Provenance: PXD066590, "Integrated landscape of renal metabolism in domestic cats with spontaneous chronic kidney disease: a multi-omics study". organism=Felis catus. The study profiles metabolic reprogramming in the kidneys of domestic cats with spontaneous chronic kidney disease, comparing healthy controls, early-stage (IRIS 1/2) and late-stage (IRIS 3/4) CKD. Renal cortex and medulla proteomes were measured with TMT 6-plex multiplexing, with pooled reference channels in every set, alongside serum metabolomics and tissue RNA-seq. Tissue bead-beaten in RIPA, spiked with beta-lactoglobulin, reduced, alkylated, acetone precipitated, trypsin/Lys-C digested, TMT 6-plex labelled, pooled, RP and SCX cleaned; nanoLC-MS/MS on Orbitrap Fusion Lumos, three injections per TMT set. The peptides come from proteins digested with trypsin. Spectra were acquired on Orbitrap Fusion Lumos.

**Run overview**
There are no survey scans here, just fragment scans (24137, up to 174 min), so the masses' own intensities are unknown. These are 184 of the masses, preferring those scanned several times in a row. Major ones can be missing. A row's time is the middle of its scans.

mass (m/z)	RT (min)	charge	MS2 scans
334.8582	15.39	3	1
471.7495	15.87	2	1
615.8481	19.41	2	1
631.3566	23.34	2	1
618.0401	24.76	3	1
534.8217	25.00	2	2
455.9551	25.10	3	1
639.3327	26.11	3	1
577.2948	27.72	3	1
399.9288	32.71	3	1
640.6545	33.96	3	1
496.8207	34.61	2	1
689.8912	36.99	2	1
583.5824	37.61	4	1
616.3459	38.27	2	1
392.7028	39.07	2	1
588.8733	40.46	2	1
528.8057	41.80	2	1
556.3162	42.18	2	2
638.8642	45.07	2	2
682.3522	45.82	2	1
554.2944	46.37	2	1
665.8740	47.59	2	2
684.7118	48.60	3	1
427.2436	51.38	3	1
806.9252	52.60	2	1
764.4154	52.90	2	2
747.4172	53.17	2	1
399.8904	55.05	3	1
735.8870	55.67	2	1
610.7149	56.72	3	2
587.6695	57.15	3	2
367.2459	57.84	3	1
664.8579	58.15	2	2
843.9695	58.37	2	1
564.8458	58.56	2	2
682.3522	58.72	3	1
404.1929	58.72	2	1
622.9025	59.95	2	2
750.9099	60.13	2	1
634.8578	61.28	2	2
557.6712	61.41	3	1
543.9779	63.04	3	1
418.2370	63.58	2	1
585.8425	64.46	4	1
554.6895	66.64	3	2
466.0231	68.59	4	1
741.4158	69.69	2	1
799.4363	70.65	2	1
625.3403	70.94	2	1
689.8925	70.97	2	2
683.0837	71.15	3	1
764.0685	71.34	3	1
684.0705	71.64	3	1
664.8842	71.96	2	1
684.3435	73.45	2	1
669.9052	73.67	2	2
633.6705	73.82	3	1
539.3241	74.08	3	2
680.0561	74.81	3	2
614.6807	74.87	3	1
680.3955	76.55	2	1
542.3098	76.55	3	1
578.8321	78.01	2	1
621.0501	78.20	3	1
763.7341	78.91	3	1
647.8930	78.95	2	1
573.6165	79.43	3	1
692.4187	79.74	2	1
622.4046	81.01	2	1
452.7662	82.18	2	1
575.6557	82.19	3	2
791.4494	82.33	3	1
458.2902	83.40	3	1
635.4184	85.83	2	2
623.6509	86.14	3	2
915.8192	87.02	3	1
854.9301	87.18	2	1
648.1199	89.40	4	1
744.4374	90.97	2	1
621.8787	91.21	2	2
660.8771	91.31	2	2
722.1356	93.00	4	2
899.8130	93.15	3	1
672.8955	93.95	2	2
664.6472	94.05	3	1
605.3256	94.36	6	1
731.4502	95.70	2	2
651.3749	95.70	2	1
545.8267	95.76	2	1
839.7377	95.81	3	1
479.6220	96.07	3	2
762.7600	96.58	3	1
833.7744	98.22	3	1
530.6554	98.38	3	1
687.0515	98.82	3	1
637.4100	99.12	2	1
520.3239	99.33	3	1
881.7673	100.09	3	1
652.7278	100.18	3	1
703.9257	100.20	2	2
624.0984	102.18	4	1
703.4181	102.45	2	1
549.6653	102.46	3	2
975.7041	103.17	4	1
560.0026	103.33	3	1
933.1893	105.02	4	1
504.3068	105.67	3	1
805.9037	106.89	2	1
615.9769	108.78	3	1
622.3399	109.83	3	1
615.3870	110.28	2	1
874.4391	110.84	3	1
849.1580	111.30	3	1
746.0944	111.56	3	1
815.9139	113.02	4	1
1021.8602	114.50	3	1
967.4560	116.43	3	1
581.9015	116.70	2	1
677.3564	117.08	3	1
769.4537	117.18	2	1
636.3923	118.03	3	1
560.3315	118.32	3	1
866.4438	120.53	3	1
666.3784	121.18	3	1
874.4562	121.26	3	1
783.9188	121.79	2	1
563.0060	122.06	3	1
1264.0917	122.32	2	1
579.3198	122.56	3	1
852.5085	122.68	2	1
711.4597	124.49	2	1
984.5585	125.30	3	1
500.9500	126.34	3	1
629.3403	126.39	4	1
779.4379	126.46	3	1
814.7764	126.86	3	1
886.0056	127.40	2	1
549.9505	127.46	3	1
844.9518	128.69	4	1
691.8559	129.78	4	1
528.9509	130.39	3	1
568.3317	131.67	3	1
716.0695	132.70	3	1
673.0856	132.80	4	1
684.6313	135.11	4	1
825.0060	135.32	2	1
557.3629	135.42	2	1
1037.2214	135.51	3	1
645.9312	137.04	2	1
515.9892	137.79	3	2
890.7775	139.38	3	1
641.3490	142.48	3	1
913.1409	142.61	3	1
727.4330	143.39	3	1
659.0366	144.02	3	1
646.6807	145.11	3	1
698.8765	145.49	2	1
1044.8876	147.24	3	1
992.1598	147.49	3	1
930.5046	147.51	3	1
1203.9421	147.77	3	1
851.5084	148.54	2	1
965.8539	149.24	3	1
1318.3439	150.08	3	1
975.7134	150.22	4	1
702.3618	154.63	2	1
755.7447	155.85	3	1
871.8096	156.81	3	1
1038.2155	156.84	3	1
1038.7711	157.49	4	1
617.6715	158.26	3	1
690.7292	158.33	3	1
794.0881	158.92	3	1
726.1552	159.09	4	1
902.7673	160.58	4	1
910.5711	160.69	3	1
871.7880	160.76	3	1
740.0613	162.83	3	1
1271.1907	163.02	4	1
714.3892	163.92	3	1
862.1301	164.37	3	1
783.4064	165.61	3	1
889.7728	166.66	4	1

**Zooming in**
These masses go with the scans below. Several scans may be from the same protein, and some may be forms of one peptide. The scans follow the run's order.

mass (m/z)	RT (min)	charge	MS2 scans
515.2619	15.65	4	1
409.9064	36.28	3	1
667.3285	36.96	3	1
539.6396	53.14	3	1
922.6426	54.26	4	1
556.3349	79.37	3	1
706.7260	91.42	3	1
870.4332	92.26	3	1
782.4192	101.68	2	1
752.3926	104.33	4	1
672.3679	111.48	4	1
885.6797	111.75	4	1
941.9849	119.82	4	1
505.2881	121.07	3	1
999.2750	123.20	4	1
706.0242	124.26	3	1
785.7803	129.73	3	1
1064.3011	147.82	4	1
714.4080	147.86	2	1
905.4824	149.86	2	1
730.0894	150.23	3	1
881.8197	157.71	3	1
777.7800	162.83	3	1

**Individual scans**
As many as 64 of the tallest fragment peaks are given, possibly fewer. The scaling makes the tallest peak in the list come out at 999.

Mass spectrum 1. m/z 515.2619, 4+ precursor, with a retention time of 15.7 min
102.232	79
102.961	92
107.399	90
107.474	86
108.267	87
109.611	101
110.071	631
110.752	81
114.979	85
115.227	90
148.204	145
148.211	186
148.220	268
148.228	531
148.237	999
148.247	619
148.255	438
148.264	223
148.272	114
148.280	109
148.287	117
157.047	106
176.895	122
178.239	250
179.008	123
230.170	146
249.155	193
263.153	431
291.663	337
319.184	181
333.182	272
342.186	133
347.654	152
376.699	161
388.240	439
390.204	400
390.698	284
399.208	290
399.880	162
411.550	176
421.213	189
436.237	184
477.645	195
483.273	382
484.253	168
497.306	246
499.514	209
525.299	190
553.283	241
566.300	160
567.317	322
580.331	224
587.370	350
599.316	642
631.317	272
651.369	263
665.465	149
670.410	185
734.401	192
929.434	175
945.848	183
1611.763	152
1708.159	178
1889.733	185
Peak assignments: {"580.33": "y3 +GM[+15.9949]K[+229.1629]", "651.37": "y4 +A", "631.32": "y10(2+)", "421.21": "y10(3+)", "388.24": "b2 +[+229.1629]-SA", "525.30": "b3 +H", "263.15": "b3(2+)", "291.66": "b4(2+) +G", "342.19": "b5(2+) +T", "399.21": "b6(2+) +N", "587.37": "y4-CH4SO", "599.32": "y10-CH4SO(2+)", "333.18": "b5-H2O(2+)", "390.20": "b6-H2O(2+)", "390.70": "b6-NH3(2+)", "553.28": "b10-H2O(2+)", "497.31": "a3", "110.07": "Imm-H", "230.17": "tag ion"}
Call: [+229.1629]-SAHGTNPASAHM[+15.9949]AGM[+15.9949]K[+229.1629] (0.90)

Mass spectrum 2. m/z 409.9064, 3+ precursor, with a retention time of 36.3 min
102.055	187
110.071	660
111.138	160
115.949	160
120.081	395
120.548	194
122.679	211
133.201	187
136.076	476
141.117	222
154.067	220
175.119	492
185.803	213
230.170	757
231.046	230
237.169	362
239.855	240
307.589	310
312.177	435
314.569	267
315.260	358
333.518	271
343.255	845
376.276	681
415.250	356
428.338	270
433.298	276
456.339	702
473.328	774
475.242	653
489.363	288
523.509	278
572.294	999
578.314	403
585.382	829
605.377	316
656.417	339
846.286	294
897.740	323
Peak assignments: {"175.12": "y1 +R", "312.18": "y2 +H", "475.24": "y3 +Y", "572.29": "y4 +P", "343.26": "b1 +[+229.1629]-L", "456.34": "b2 +L", "585.38": "b3 +E", "656.42": "b4 +A", "315.26": "a1", "102.06": "Imm-E", "110.07": "Imm-H", "136.08": "Imm-Y", "230.17": "tag ion"}
Call: [+229.1629]-LLEAPYHR (0.99)

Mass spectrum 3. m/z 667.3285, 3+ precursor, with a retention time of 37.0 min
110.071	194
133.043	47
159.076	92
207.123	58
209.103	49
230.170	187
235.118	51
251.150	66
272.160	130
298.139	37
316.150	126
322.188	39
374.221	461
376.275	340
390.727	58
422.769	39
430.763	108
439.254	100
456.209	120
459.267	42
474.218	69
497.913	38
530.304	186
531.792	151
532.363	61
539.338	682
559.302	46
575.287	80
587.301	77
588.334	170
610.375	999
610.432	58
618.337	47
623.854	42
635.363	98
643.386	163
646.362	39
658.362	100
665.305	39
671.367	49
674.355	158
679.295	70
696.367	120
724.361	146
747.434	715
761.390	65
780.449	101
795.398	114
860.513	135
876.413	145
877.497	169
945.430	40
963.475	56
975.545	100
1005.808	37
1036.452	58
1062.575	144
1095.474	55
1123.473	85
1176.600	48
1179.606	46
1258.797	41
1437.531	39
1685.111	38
Peak assignments: {"459.27": "y4", "530.30": "y5 +A", "643.39": "y6 +I", "780.45": "y7 +H", "390.73": "y7(2+)", "877.50": "y8 +P", "439.25": "y8(2+)", "575.29": "b3 +[+229.1629]-DET", "674.36": "b4 +V", "761.39": "b5 +S", "876.41": "b6 +D", "1036.45": "b7 +C[+57.0215]", "1123.47": "b8 +S", "679.30": "b10(2+) +PH", "646.36": "a4", "1095.47": "a8", "322.19": "HIA internal", "110.07": "Imm-H", "133.04": "Imm-C(cam)", "230.17": "tag ion"}
Call: [+229.1629]-DETVSDC[+57.0215]SPHIANIGR (0.99)

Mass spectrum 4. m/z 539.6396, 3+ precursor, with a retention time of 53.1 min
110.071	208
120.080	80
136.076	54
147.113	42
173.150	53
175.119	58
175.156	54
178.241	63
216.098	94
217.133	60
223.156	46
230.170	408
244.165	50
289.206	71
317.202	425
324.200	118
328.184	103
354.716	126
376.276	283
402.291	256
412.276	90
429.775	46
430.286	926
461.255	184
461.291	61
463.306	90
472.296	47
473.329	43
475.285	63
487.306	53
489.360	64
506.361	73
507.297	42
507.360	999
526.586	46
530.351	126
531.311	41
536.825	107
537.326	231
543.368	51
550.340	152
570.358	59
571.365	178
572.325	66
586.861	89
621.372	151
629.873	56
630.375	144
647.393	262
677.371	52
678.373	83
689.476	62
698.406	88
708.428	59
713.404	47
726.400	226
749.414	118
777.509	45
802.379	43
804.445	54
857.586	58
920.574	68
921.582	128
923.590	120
Peak assignments: {"376.28": "y1 +K[+229.1629]", "463.31": "y2 +S", "550.34": "y3 +S", "647.39": "y4 +P", "324.20": "y4(2+)", "317.20": "b1 +[+229.1629]-S", "461.26": "b3 +SG", "726.40": "b6 +PPA", "289.21": "a1", "698.41": "a6", "120.08": "Imm-F", "230.17": "tag ion"}
Call: [+229.1629]-SSGPPAPFPSSK[+229.1629] (0.99)

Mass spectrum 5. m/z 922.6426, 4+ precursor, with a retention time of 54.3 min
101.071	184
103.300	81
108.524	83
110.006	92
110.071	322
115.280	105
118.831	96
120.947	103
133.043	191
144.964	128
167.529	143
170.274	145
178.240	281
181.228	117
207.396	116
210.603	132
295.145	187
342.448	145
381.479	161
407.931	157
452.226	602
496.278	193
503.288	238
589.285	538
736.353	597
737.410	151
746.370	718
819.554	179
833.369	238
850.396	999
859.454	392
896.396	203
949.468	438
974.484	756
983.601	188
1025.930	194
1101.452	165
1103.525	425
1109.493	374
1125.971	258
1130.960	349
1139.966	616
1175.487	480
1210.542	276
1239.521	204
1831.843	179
Peak assignments: {"452.23": "y4", "589.29": "y5 +H", "295.15": "y5(2+)", "736.35": "y6 +F", "850.40": "y7 +N", "949.47": "y8 +V", "1109.49": "y9 +C[+57.0215]", "1210.54": "y10 +T", "1025.93": "y17(2+)", "503.29": "b2 +[+229.1629]-LC[+57.0215]", "746.37": "b4 +QD", "859.45": "b5 +I", "974.48": "b6 +D", "1103.53": "b7 +E", "1139.97": "b17(2+)", "1175.49": "b18(2+) +A", "1239.52": "b19(2+) +Q", "833.37": "y7-NH3", "1130.96": "b17-H2O(2+)", "101.07": "Imm-Q", "110.07": "Imm-H", "133.04": "Imm-C(cam)"}
Call: [+229.1629]-LC[+57.0215]QDIDEC[+57.0215]ESGTHQC[+57.0215]SEAQTC[+57.0215]VNFHGGYR (0.99)

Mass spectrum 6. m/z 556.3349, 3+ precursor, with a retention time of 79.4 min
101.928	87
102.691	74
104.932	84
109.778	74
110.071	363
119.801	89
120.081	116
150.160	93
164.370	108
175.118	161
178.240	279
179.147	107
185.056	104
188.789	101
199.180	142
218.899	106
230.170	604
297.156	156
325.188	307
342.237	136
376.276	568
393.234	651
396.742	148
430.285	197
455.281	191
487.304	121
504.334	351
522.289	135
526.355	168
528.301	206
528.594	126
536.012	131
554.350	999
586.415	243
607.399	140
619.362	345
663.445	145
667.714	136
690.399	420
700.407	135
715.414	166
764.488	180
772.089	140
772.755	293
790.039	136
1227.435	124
Peak assignments: {"376.28": "y1 +K[+229.1629]", "504.33": "y2 +Q", "619.36": "y3 +D", "690.40": "y4 +A", "455.28": "b3 +[+229.1629]-GPA", "554.35": "b4 +V", "764.49": "b6 +PL", "487.30": "y2-NH3", "526.36": "a4", "325.19": "PLN internal", "230.17": "tag ion"}
Call: [+229.1629]-GPAVPLNVADQK[+229.1629] (0.99)

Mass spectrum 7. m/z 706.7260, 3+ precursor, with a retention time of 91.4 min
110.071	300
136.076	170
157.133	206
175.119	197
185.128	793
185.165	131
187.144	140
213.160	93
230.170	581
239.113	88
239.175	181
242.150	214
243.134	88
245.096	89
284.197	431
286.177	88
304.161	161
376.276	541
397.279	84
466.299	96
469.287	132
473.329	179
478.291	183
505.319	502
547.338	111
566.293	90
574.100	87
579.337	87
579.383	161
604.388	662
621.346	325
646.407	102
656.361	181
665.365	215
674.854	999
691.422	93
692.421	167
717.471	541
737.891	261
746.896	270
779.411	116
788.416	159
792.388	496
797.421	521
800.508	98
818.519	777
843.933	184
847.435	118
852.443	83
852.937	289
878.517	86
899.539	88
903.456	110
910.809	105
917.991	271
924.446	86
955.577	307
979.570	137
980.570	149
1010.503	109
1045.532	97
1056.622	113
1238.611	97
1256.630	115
Peak assignments: {"376.28": "y1 +K[+229.1629]", "505.32": "y2 +E", "604.39": "y3 +V", "717.47": "y4 +L", "818.52": "y5 +T", "955.58": "y6 +H", "478.29": "y6(2+)", "1056.62": "y7 +T", "579.34": "y8(2+) +T", "665.37": "y10(2+) +GD", "746.90": "y11(2+) +Y", "797.42": "y12(2+) +T", "917.99": "y14(2+) +LQ", "185.13": "b2 +LA", "284.20": "b3 +V", "397.28": "b4 +L", "800.51": "y5-H2O", "469.29": "y6-H2O(2+)", "656.36": "y10-H2O(2+)", "737.89": "y11-H2O(2+)", "788.42": "y12-H2O(2+)", "852.44": "y13-H2O(2+)", "852.94": "y13-NH3(2+)", "157.13": "a2", "185.17": "VL-CO internal", "213.16": "VL internal", "239.11": "TH internal", "242.15": "LQ internal", "110.07": "Imm-H", "136.08": "Imm-Y", "230.17": "tag ion"}
Call: LAVLQTYGDTTHTLVEK[+229.1629] (0.99)

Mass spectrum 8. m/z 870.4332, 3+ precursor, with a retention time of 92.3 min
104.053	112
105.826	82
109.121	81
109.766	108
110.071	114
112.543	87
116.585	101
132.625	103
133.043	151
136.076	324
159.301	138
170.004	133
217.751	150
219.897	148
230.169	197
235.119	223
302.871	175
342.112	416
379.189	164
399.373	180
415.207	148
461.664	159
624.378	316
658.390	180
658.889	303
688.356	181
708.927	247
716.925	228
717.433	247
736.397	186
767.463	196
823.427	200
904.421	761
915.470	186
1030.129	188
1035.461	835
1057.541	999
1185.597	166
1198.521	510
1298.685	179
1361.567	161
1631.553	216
Peak assignments: {"736.40": "y6", "823.43": "y7 +S", "1057.54": "y9 +PH", "1185.60": "y10 +Q", "1298.69": "y11 +I", "904.42": "b7", "1035.46": "b8 +M", "1198.52": "b9 +Y", "235.12": "PH internal", "104.05": "Imm-M", "110.07": "Imm-H", "136.08": "Imm-Y", "230.17": "tag ion"}
Call: [+229.1629]-NGGETSEMYLIQPHSSITPYR (0.90)

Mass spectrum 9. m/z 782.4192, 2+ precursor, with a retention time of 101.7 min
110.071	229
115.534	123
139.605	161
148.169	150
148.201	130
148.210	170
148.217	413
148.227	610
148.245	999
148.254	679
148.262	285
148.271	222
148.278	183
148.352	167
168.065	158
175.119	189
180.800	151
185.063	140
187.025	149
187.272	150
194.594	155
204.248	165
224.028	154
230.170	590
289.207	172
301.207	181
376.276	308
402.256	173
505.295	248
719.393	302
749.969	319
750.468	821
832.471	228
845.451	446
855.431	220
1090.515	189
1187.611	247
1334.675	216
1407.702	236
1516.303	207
Peak assignments: {"175.12": "y1 +R", "845.45": "y8", "1187.61": "y11 +QVD", "505.30": "b2 +[+229.1629]-FQ", "719.39": "b4 +VD", "832.47": "b5 +L", "230.17": "tag ion"}
Call: [+229.1629]-FQVDLVSENAGR (0.90)

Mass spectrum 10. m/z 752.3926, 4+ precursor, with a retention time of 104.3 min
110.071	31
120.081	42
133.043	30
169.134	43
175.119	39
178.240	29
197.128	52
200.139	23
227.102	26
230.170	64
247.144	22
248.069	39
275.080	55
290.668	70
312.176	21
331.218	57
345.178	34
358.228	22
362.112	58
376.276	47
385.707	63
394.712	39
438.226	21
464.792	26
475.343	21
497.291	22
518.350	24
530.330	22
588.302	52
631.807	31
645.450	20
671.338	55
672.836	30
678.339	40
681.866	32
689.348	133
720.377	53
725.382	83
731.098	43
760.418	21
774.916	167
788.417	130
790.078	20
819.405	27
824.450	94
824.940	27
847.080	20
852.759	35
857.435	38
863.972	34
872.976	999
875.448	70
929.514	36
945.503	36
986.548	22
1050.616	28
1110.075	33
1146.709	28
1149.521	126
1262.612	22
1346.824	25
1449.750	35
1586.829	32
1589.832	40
Peak assignments: {"175.12": "y1 +R", "530.33": "y4 +EII", "819.41": "y6 +C[+57.0215]E", "681.87": "y9(2+) +GK[+229.1629]E", "1449.75": "y10 +S", "725.38": "y10(2+)", "774.92": "y11(2+) +V", "824.45": "y12(2+) +V", "872.98": "y13(2+) +P", "929.51": "y14(2+) +I", "986.55": "y15(2+) +N", "1110.08": "y17(2+) +SC[+57.0215]", "331.22": "b1 +[+229.1629]-T", "588.30": "b3 +PC[+57.0215]", "689.35": "b4 +T", "788.42": "b5 +V", "875.45": "b6 +S", "1149.52": "b8 +C[+57.0215]N", "1262.61": "b9 +I", "863.97": "y13-H2O(2+)", "671.34": "b4-H2O", "857.44": "b6-H2O", "760.42": "a5", "169.13": "PV-CO internal", "197.13": "PV internal", "248.07": "SC[+57.0215] internal", "275.08": "C[+57.0215]N internal", "362.11": "SC[+57.0215]N internal", "133.04": "Imm-C(cam)", "230.17": "tag ion"}
Call: [+229.1629]-TPC[+57.0215]TVSC[+57.0215]NIPVVSGK[+229.1629]EC[+57.0215]EEIIR (0.99)

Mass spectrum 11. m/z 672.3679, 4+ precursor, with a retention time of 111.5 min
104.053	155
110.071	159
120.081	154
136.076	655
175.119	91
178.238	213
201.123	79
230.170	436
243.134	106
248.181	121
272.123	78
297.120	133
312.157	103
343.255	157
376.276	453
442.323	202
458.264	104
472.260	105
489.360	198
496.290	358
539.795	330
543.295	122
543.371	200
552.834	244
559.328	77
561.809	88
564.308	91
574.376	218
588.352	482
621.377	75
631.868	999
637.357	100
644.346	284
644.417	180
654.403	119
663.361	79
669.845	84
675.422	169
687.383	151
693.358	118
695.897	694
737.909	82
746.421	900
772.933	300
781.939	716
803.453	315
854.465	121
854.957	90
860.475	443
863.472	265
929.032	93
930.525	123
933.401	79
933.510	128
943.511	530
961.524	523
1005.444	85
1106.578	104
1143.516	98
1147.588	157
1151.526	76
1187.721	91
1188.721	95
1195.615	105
Peak assignments: {"376.28": "y1 +K[+229.1629]", "574.38": "y3 +PT", "496.29": "y7(2+)", "552.83": "y8(2+) +L", "588.35": "y9(2+) +A", "631.87": "y10(2+) +S", "695.90": "y11(2+) +Q", "746.42": "y12(2+) +T", "781.94": "y13(2+) +A", "863.47": "y14(2+) +Y", "343.26": "b1 +[+229.1629]-L", "442.32": "b2 +V", "543.37": "b3 +T", "803.45": "b5 +EM", "860.48": "b6 +G", "961.52": "b7 +T", "1195.62": "b9 +YA", "687.38": "y11-NH3(2+)", "737.91": "y12-NH3(2+)", "772.93": "y13-H2O(2+)", "854.47": "y14-H2O(2+)", "854.96": "y14-NH3(2+)", "654.40": "b4-H2O", "943.51": "b7-H2O", "1106.58": "b8-H2O", "1147.59": "b20-NH3(2+)", "201.12": "VT internal", "104.05": "Imm-M", "136.08": "Imm-Y", "230.17": "tag ion"}
Call: [+229.1629]-LVTEMGTYATQSALSSSRPTK[+229.1629] (0.99)

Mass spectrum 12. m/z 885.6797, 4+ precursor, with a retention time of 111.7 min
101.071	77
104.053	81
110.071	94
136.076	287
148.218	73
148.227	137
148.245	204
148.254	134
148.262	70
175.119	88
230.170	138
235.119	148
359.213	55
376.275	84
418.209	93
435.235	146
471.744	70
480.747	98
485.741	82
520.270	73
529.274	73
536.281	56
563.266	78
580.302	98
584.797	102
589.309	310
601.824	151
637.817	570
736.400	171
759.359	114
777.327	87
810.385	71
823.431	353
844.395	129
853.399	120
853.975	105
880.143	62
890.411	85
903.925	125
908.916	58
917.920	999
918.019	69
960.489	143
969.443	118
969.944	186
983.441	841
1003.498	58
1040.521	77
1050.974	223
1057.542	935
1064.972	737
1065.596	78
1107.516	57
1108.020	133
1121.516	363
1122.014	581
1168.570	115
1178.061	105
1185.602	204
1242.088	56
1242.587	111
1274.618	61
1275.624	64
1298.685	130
Compared with scan 8, this peptide measures about 930.41 Da heavier. The peaks in common include that scan's y6, y7, y9, y10 and y11.
Peak assignments: {"175.12": "y1 +R", "435.24": "y3 +PY", "536.28": "y4 +T", "736.40": "y6 +SI", "823.43": "y7 +S", "960.49": "y8 +H", "480.75": "y8(2+)", "1057.54": "y9 +P", "529.27": "y9(2+)", "1185.60": "y10 +Q", "1298.69": "y11 +I", "359.21": "b1 +[+229.1629]-E", "777.33": "b4 +C[+57.0215]EE", "890.41": "b5 +I", "1003.50": "b6 +I", "580.30": "b7(2+) +R", "1274.62": "b8 +N[+0.9840]", "637.82": "b8(2+)", "759.36": "b11(2+) +GGE", "853.40": "b13(2+) +TS", "917.92": "b14(2+) +E", "983.44": "b15(2+) +M", "1064.97": "b16(2+) +Y", "1121.52": "b17(2+) +L", "1178.06": "b18(2+) +I", "1242.09": "b19(2+) +Q", "418.21": "y3-NH3", "471.74": "y8-H2O(2+)", "1040.52": "y9-NH3", "520.27": "y9-H2O(2+)", "1168.57": "y10-NH3", "844.40": "b13-H2O(2+)", "908.92": "b14-H2O(2+)", "235.12": "PH internal", "101.07": "Imm-Q", "104.05": "Imm-M", "110.07": "Imm-H", "136.08": "Imm-Y", "230.17": "tag ion", "1122.01": "b17(2+) iso1", "1242.59": "b19(2+) iso1", "1275.62": "b8 iso1"}
Call: [+229.1629]-EC[+57.0215]EEIIRN[+0.9840]GGETSEMYLIQPHSSITPYR (0.99)

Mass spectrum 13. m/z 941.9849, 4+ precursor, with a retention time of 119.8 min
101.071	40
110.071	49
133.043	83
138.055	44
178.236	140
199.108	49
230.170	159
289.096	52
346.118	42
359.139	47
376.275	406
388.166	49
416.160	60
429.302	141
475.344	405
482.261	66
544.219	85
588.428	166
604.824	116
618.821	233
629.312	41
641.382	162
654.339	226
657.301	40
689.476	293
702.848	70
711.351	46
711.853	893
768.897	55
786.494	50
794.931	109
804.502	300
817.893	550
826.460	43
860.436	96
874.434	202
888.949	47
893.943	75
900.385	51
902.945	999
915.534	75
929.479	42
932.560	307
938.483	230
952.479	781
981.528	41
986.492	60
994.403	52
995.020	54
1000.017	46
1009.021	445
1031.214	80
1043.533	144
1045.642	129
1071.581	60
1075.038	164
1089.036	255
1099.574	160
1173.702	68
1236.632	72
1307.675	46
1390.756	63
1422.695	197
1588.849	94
Peak assignments: {"376.28": "y1 +K[+229.1629]", "475.34": "y2 +V", "588.43": "y3 +L", "689.48": "y4 +T", "804.50": "y5 +D", "932.56": "y6 +Q", "1045.64": "y7 +L", "1173.70": "y8 +Q", "1390.76": "y10 +GC[+57.0215]", "1588.85": "y12 +PT", "794.93": "y12(2+)", "429.30": "b2 +K[+229.1629]A", "641.38": "b4 +PD", "826.46": "b7 +AGG", "986.49": "b8 +C[+57.0215]", "1099.57": "b9 +L", "1236.63": "b10 +H", "618.82": "b10(2+)", "1307.68": "b11 +A", "654.34": "b11(2+)", "1422.70": "b12 +D", "711.85": "b12(2+)", "817.89": "b14(2+) +PD", "874.43": "b15(2+) +L", "902.95": "b16(2+) +G", "952.48": "b17(2+) +V", "1009.02": "b18(2+) +L", "1089.04": "b19(2+) +C[+57.0215]", "786.49": "y5-H2O", "915.53": "y6-NH3", "702.85": "b12-H2O(2+)", "893.94": "b16-H2O(2+)", "1000.02": "b18-H2O(2+)", "1071.58": "a9", "199.11": "PT internal", "289.10": "C[+57.0215]Q internal", "346.12": "GC[+57.0215]Q internal", "359.14": "C[+57.0215]PT internal", "388.17": "GGC[+57.0215]L internal", "416.16": "C[+57.0215]PTG internal", "482.26": "PDLGV internal", "544.22": "PTGC[+57.0215]Q internal", "657.30": "PTGC[+57.0215]QL internal", "101.07": "Imm-Q", "110.07": "Imm-H", "133.04": "Imm-C(cam)", "230.17": "tag ion"}
Call: K[+229.1629]APDAGGC[+57.0215]LHADPDLGVLC[+57.0215]PTGC[+57.0215]QLQDTLVK[+229.1629] (0.60); else [+229.1629]-KAPDAGGC[+57.0215]LHADPDLGVLC[+57.0215]PTGC[+57.0215]QLQDTLVK[+229.1629] (0.40)

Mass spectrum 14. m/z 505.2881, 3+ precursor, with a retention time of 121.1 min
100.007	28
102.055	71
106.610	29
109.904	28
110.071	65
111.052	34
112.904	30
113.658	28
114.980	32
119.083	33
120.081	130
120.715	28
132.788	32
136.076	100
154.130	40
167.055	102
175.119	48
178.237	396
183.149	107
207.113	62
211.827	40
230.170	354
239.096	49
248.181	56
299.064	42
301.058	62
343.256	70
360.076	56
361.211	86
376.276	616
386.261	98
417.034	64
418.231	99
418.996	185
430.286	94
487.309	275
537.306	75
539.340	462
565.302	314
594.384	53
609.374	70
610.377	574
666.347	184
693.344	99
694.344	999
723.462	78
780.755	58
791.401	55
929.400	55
Peak assignments: {"376.28": "y1 +K[+229.1629]", "539.34": "y2 +Y", "610.38": "y3 +A", "723.46": "y4 +L", "361.21": "b1 +[+229.1629]-M", "418.23": "b2 +G", "565.30": "b3 +F", "694.34": "b4 +E", "791.40": "b5 +P", "537.31": "a3", "666.35": "a4", "102.06": "Imm-E", "120.08": "Imm-F", "136.08": "Imm-Y", "230.17": "tag ion"}
Call: [+229.1629]-MGFEPLAYK[+229.1629] (0.99)

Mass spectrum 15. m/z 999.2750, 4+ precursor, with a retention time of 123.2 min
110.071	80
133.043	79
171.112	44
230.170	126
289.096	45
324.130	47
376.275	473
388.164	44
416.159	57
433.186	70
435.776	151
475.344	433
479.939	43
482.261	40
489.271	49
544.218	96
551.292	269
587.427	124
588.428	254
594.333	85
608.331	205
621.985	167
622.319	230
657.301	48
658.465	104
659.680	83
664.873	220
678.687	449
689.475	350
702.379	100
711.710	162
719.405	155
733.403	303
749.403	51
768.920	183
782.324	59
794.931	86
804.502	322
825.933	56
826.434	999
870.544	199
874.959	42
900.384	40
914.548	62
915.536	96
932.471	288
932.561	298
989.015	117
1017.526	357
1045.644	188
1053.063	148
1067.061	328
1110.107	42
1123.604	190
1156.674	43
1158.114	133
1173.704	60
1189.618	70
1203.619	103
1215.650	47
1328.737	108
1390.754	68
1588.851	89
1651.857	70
Peak assignments: {"376.28": "y1 +K[+229.1629]", "475.34": "y2 +V", "588.43": "y3 +L", "689.48": "y4 +T", "804.50": "y5 +D", "932.56": "y6 +Q", "1045.64": "y7 +L", "1173.70": "y8 +Q", "1390.75": "y10 +GC[+57.0215]", "1588.85": "y12 +PT", "794.93": "y12(2+)", "587.43": "b1 +[+229.1629]-K[+229.1629]", "658.47": "b2 +A", "870.54": "b4 +PD", "435.78": "b4(2+)", "1215.65": "b8", "608.33": "b8(2+)", "1328.74": "b9 +L", "664.87": "b9(2+)", "733.40": "b10(2+) +H", "489.27": "b10(3+)", "768.92": "b11(2+) +A", "1651.86": "b12 +D", "826.43": "b12(2+)", "551.29": "b12(3+)", "874.96": "b13(2+) +P", "932.47": "b14(2+) +D", "621.99": "b14(3+)", "989.02": "b15(2+) +L", "659.68": "b15(3+)", "1017.53": "b16(2+) +G", "678.69": "b16(3+)", "1067.06": "b17(2+) +V", "711.71": "b17(3+)", "1123.60": "b18(2+) +L", "749.40": "b18(3+)", "1203.62": "b19(2+) +C[+57.0215]", "914.55": "y6-H2O", "915.54": "y6-NH3", "1156.67": "y8-NH3", "171.11": "LG internal", "289.10": "C[+57.0215]Q internal", "324.13": "HAD internal", "388.16": "GGC[+57.0215]L internal", "416.16": "C[+57.0215]PTG internal", "482.26": "PDLGV internal", "544.22": "PTGC[+57.0215]Q internal", "657.30": "PTGC[+57.0215]QL internal", "110.07": "Imm-H", "133.04": "Imm-C(cam)", "230.17": "tag ion", "622.32": "b14(3+) iso1"}
Call: [+229.1629]-K[+229.1629]APDAGGC[+57.0215]LHADPDLGVLC[+57.0215]PTGC[+57.0215]QLQDTLVK[+229.1629] (0.99)

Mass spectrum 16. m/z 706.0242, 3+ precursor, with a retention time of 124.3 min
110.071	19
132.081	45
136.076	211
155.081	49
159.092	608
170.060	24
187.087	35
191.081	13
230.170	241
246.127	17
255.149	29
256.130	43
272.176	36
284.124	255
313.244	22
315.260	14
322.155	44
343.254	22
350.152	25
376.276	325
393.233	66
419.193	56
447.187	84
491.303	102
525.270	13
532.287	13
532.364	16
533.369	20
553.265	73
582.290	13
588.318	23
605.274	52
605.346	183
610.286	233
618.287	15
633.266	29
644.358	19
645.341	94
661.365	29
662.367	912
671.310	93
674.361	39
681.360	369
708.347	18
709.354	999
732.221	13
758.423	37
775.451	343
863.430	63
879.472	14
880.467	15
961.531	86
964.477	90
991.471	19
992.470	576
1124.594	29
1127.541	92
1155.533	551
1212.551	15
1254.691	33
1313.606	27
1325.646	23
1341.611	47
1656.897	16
Peak assignments: {"376.28": "y1 +K[+229.1629]", "491.30": "y2 +D", "605.35": "y3 +N", "662.37": "y4 +G", "775.45": "y5 +L", "961.53": "y6 +W", "1124.59": "y7 +Y", "393.23": "b1 +[+229.1629]-Y", "553.27": "b2 +C[+57.0215]", "610.29": "b3 +G", "709.35": "b4 +V", "863.43": "b6 +PG", "992.47": "b7 +E", "1155.53": "b8 +Y", "1341.61": "b9 +W", "588.32": "y3-NH3", "644.36": "y4-H2O", "645.34": "y4-NH3", "758.42": "y5-NH3", "525.27": "a2", "582.29": "a3", "681.36": "a4", "964.48": "a7", "1127.54": "a8", "155.08": "PG internal", "284.12": "PGE internal", "322.16": "YW-CO internal", "350.15": "YW internal", "447.19": "PGEY internal", "633.27": "PGEYW internal", "136.08": "Imm-Y", "159.09": "Imm-W", "230.17": "tag ion"}
Call: [+229.1629]-YC[+57.0215]GVPGEYWLGNDK[+229.1629] (0.99)

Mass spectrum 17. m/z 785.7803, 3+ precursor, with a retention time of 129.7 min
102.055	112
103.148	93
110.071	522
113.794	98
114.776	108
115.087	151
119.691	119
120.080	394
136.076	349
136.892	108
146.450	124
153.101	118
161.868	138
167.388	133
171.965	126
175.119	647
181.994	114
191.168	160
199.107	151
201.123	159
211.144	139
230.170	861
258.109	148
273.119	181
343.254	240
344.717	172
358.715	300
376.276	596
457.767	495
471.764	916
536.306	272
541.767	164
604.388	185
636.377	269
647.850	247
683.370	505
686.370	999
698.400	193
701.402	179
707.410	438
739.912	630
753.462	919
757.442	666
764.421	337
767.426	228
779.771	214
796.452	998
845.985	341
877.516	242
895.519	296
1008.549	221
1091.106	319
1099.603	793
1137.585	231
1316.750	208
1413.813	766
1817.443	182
Peak assignments: {"175.12": "y1 +R", "764.42": "y6", "877.52": "y7 +L", "1316.75": "y12", "1413.81": "y13 +P", "707.41": "y13(2+)", "358.72": "b5(2+)", "471.76": "b7(2+) +PE", "647.85": "b11(2+)", "683.37": "b12(2+) +A", "739.91": "b13(2+) +I", "796.45": "b14(2+) +L", "845.99": "b15(2+) +V", "895.52": "b16(2+) +V", "1091.11": "b19(2+) +YLD", "273.12": "y2-NH3", "698.40": "y13-H2O(2+)", "779.77": "p-H2O(3+)", "102.06": "Imm-E", "136.08": "Imm-Y", "230.17": "tag ion"}
Call: [+229.1629]-GVSSRPEPPSAAILVVYLDR (0.99)

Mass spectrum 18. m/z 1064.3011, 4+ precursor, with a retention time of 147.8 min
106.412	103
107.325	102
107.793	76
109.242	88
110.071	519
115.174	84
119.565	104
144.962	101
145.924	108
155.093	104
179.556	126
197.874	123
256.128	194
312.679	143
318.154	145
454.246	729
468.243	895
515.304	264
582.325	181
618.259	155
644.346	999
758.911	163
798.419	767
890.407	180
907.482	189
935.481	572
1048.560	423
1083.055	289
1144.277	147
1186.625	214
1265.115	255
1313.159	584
Peak assignments: {"890.41": "y7", "1083.06": "y16(2+)", "1313.16": "y20(2+)", "515.30": "b3 +[+229.1629]-DGI", "644.35": "b4 +E", "798.42": "b6 +PG", "935.48": "b7 +H", "468.24": "b7(2+)", "1048.56": "b8 +I", "758.91": "b13(2+)", "907.48": "a7", "256.13": "PGT internal", "582.33": "PGTVNI internal", "110.07": "Imm-H"}
Call: [+229.1629]-DGIEPGHIPGTVNIPFTDFLTQEGLEK[+229.1629]SPEEIC[+57.0215]R (0.90)

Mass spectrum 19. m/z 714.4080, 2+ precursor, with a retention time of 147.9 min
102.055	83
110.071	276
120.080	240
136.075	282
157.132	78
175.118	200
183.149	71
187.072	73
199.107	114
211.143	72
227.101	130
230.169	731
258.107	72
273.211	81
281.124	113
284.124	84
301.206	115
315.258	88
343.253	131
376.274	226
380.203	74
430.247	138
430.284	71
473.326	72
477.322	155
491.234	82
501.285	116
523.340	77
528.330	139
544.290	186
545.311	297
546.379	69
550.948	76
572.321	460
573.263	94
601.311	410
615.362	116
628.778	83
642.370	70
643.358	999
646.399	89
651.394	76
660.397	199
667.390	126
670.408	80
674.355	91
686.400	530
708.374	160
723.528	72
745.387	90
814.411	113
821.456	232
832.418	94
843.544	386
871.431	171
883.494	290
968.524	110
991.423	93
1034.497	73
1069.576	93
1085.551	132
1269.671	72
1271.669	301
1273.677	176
Peak assignments: {"175.12": "y1 +R", "883.49": "y7", "1085.55": "y9 +SD", "343.25": "b1 +[+229.1629]-L", "430.28": "b2 +S", "545.31": "b3 +D", "708.37": "b4 +Y", "821.46": "b5 +L", "968.52": "b6 +F", "1069.58": "b7 +T", "315.26": "a1", "120.08": "Imm-F", "136.08": "Imm-Y", "230.17": "tag ion"}
Call: [+229.1629]-LSDYLFTLAR (0.99)

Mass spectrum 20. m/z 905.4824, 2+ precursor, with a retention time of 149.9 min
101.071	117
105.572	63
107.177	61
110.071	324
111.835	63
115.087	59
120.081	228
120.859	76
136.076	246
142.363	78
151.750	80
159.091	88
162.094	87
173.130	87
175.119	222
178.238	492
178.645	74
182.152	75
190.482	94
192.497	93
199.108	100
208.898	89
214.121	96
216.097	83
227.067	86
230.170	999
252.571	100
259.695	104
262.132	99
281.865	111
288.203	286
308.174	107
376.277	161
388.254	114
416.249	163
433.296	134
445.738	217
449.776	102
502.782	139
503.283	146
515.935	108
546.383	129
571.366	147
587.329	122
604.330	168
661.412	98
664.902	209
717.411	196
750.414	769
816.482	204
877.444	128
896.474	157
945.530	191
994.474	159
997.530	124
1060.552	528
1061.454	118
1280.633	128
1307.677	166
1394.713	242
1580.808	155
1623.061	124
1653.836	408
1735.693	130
Peak assignments: {"175.12": "y1 +R", "288.20": "y2 +L", "750.41": "y6", "994.47": "y8 +ED", "1307.68": "y11 +TLV", "1394.71": "y12 +S", "416.25": "b1 +[+229.1629]-W", "503.28": "b2 +S", "604.33": "b3 +T", "717.41": "b4 +L", "816.48": "b5 +V", "945.53": "b6 +E", "1060.55": "b7 +D", "1280.63": "b9 +YG", "388.25": "a1", "896.47": "p-H2O(2+)", "136.08": "Imm-Y", "159.09": "Imm-W", "230.17": "tag ion"}
Call: [+229.1629]-WSTLVEDYGLELR (0.99)

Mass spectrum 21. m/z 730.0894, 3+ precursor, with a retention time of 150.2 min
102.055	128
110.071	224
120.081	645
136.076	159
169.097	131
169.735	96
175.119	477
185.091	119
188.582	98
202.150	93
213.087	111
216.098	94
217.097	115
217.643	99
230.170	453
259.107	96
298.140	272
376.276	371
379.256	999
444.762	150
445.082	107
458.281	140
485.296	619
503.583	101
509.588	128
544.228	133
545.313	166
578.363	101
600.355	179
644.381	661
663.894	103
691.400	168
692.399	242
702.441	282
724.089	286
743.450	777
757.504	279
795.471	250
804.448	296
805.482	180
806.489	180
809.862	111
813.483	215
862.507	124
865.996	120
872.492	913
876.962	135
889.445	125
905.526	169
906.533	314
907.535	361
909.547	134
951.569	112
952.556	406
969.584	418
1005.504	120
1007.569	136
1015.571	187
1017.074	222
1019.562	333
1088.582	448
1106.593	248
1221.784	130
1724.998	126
Peak assignments: {"175.12": "y1 +R", "757.50": "y6", "379.26": "y6(2+)", "969.58": "y8 +PD", "485.30": "y8(2+)", "866.00": "y15(2+)", "458.28": "b2 +[+229.1629]-LD", "545.31": "b3 +S", "644.38": "b4 +V", "743.45": "b5 +V", "872.49": "b6 +E", "1019.56": "b7 +F", "1106.59": "b8 +S", "1007.57": "b16(2+)", "951.57": "y8-H2O", "952.56": "y8-NH3", "1088.58": "b8-H2O", "724.09": "p-H2O(3+)", "185.09": "PD-CO internal", "213.09": "PD internal", "102.06": "Imm-E", "120.08": "Imm-F", "230.17": "tag ion"}
Call: [+229.1629]-LDSVVEFSIPDSLLIRR (0.99)

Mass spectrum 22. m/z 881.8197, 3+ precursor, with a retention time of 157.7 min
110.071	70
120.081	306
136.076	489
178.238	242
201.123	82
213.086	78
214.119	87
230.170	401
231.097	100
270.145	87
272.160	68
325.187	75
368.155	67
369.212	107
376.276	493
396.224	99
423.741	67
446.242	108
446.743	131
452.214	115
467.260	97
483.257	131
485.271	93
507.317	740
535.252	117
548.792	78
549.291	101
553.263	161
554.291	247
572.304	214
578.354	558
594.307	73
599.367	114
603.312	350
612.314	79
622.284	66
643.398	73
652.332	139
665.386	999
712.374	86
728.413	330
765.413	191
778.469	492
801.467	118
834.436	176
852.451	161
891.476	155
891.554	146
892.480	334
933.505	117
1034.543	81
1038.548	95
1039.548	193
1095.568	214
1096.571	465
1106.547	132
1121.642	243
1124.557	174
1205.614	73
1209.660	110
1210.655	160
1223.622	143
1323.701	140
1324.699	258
Peak assignments: {"376.28": "y1 +K[+229.1629]", "507.32": "y2 +M", "578.35": "y3 +A", "665.39": "y4 +S", "778.47": "y5 +I", "891.55": "y6 +L", "1121.64": "y8 +TE", "272.16": "b3 +LGT", "485.27": "b6 +AAA", "572.30": "b7 +S", "1124.56": "b13", "1223.62": "b14 +V", "325.19": "b4-H2O", "396.22": "b5-H2O", "467.26": "b6-H2O", "554.29": "b7-H2O", "1106.55": "b13-H2O", "1205.61": "b14-H2O", "201.12": "TV internal", "213.09": "ET-H2O internal", "214.12": "AAA internal", "231.10": "ET internal", "452.21": "PPAGE internal", "553.26": "PPAGET internal", "230.17": "tag ion"}
Call: LGTAAASPPAGETVISVTELISAMK[+229.1629] (0.99)

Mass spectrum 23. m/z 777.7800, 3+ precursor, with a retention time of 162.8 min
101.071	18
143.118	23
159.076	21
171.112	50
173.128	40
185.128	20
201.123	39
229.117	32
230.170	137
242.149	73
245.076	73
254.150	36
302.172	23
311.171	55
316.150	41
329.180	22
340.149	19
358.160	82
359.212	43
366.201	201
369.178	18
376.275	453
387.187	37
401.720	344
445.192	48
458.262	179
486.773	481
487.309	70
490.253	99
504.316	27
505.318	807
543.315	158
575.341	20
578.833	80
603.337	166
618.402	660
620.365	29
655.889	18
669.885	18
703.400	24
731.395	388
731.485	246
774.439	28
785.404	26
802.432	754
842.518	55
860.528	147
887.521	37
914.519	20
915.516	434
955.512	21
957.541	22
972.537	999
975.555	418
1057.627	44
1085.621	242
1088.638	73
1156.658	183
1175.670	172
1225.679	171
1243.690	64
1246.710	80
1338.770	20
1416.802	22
Peak assignments: {"376.28": "y1 +K[+229.1629]", "505.32": "y2 +E", "618.40": "y3 +I", "731.49": "y4 +L", "860.53": "y5 +E", "975.56": "y6 +D", "1088.64": "y7 +I", "1175.67": "y8 +S", "1246.71": "y9 +A", "1416.80": "y11 +GL", "359.21": "b1 +[+229.1629]-E", "490.25": "b2 +M", "603.34": "b3 +L", "731.40": "b4 +Q", "802.43": "b5 +A", "915.52": "b6 +L", "972.54": "b7 +G", "1085.62": "b8 +L", "1156.66": "b9 +A", "1243.69": "b10 +S", "487.31": "y2-H2O", "842.52": "y5-H2O", "957.54": "y6-H2O", "785.40": "b5-NH3", "955.51": "b7-NH3", "1225.68": "b10-H2O", "1338.77": "b11-H2O", "575.34": "a3", "703.40": "a4", "774.44": "a5", "887.52": "a6", "1057.63": "a8", "143.12": "LG-CO internal", "159.08": "AS internal", "171.11": "LG internal", "173.13": "SI-CO internal", "185.13": "AL internal", "201.12": "SI internal", "229.12": "ID internal", "242.15": "LQ internal", "245.08": "DE internal", "316.15": "SID internal", "329.18": "GLAS internal", "340.15": "IDE-H2O internal", "358.16": "IDE internal", "387.19": "ASID internal", "445.19": "SIDE internal", "101.07": "Imm-Q", "230.17": "tag ion"}
Call: [+229.1629]-EMLQALGLASIDELIEK[+229.1629] (0.99)

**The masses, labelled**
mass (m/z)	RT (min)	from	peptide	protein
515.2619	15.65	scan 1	[+229.1629]-SAHGTNPASAHM[+15.9949]AGM[+15.9949]K[+229.1629]	GLDC
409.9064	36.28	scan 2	[+229.1629]-LLEAPYHR	SELENOO
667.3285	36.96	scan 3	[+229.1629]-DETVSDC[+57.0215]SPHIANIGR	CAPZB
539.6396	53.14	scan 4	[+229.1629]-SSGPPAPFPSSK[+229.1629]	OGDHL
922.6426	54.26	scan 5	[+229.1629]-LC[+57.0215]QDIDEC[+57.0215]ESGTHQC[+57.0215]SEAQTC[+57.0215]VNFHGGYR	EFEMP2
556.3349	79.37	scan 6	[+229.1629]-GPAVPLNVADQK[+229.1629]	SLC12A2
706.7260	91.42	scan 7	LAVLQTYGDTTHTLVEK[+229.1629]	HPD
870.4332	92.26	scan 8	[+229.1629]-NGGETSEMYLIQPHSSITPYR	FGB
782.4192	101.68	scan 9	[+229.1629]-FQVDLVSENAGR	SLC12A2
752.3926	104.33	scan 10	[+229.1629]-TPC[+57.0215]TVSC[+57.0215]NIPVVSGK[+229.1629]EC[+57.0215]EEIIR	FGB
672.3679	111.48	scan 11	[+229.1629]-LVTEMGTYATQSALSSSRPTK[+229.1629]	COPB1
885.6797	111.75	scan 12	[+229.1629]-EC[+57.0215]EEIIRN[+0.9840]GGETSEMYLIQPHSSITPYR	FGB
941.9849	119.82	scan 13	K[+229.1629]APDAGGC[+57.0215]LHADPDLGVLC[+57.0215]PTGC[+57.0215]QLQDTLVK[+229.1629] (site uncertain)	FGB
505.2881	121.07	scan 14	[+229.1629]-MGFEPLAYK[+229.1629]	HPD
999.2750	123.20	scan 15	[+229.1629]-K[+229.1629]APDAGGC[+57.0215]LHADPDLGVLC[+57.0215]PTGC[+57.0215]QLQDTLVK[+229.1629]	FGB
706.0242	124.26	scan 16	[+229.1629]-YC[+57.0215]GVPGEYWLGNDK[+229.1629]	FGB
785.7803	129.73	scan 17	[+229.1629]-GVSSRPEPPSAAILVVYLDR	ESYT1
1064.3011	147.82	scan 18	[+229.1629]-DGIEPGHIPGTVNIPFTDFLTQEGLEK[+229.1629]SPEEIC[+57.0215]R	Sulfurtransferase (A0ABI7XSB2)
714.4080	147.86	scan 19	[+229.1629]-LSDYLFTLAR	MMAB
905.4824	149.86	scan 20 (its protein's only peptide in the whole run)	[+229.1629]-WSTLVEDYGLELR	PSMD12 (rests on one peptide)
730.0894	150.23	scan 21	[+229.1629]-LDSVVEFSIPDSLLIRR	AK2
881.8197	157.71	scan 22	LGTAAASPPAGETVISVTELISAMK[+229.1629]	LETM1
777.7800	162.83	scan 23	[+229.1629]-EMLQALGLASIDELIEK[+229.1629]	GLDC

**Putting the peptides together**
- Scans 1 and 23: 2 peptides of Glycine cleavage system P protein (GLDC, A0ABI7X759). These scans cover residues 76-92 and 648-663 of its 1019 residues.
- Scans 6 and 9: 2 peptides of Solute carrier family 12 member 2 (SLC12A2, A0ABI7YV03). These scans cover residues 81-92 and 988-999 of its 1204 residues.
- Scans 7 and 14: 2 peptides of 4-hydroxyphenylpyruvate dioxygenase (HPD, A0ABI7Z1G3). These scans cover residues 40-48 and 133-149 of its 393 residues.
- Scans 8, 10, 12, 13, 15 and 16: 5 peptides of Fibrinogen beta chain (FGB, A0ABI7Z0Z5). These scans cover residues 128-158, 265-307 and 355-368 of its 531 residues.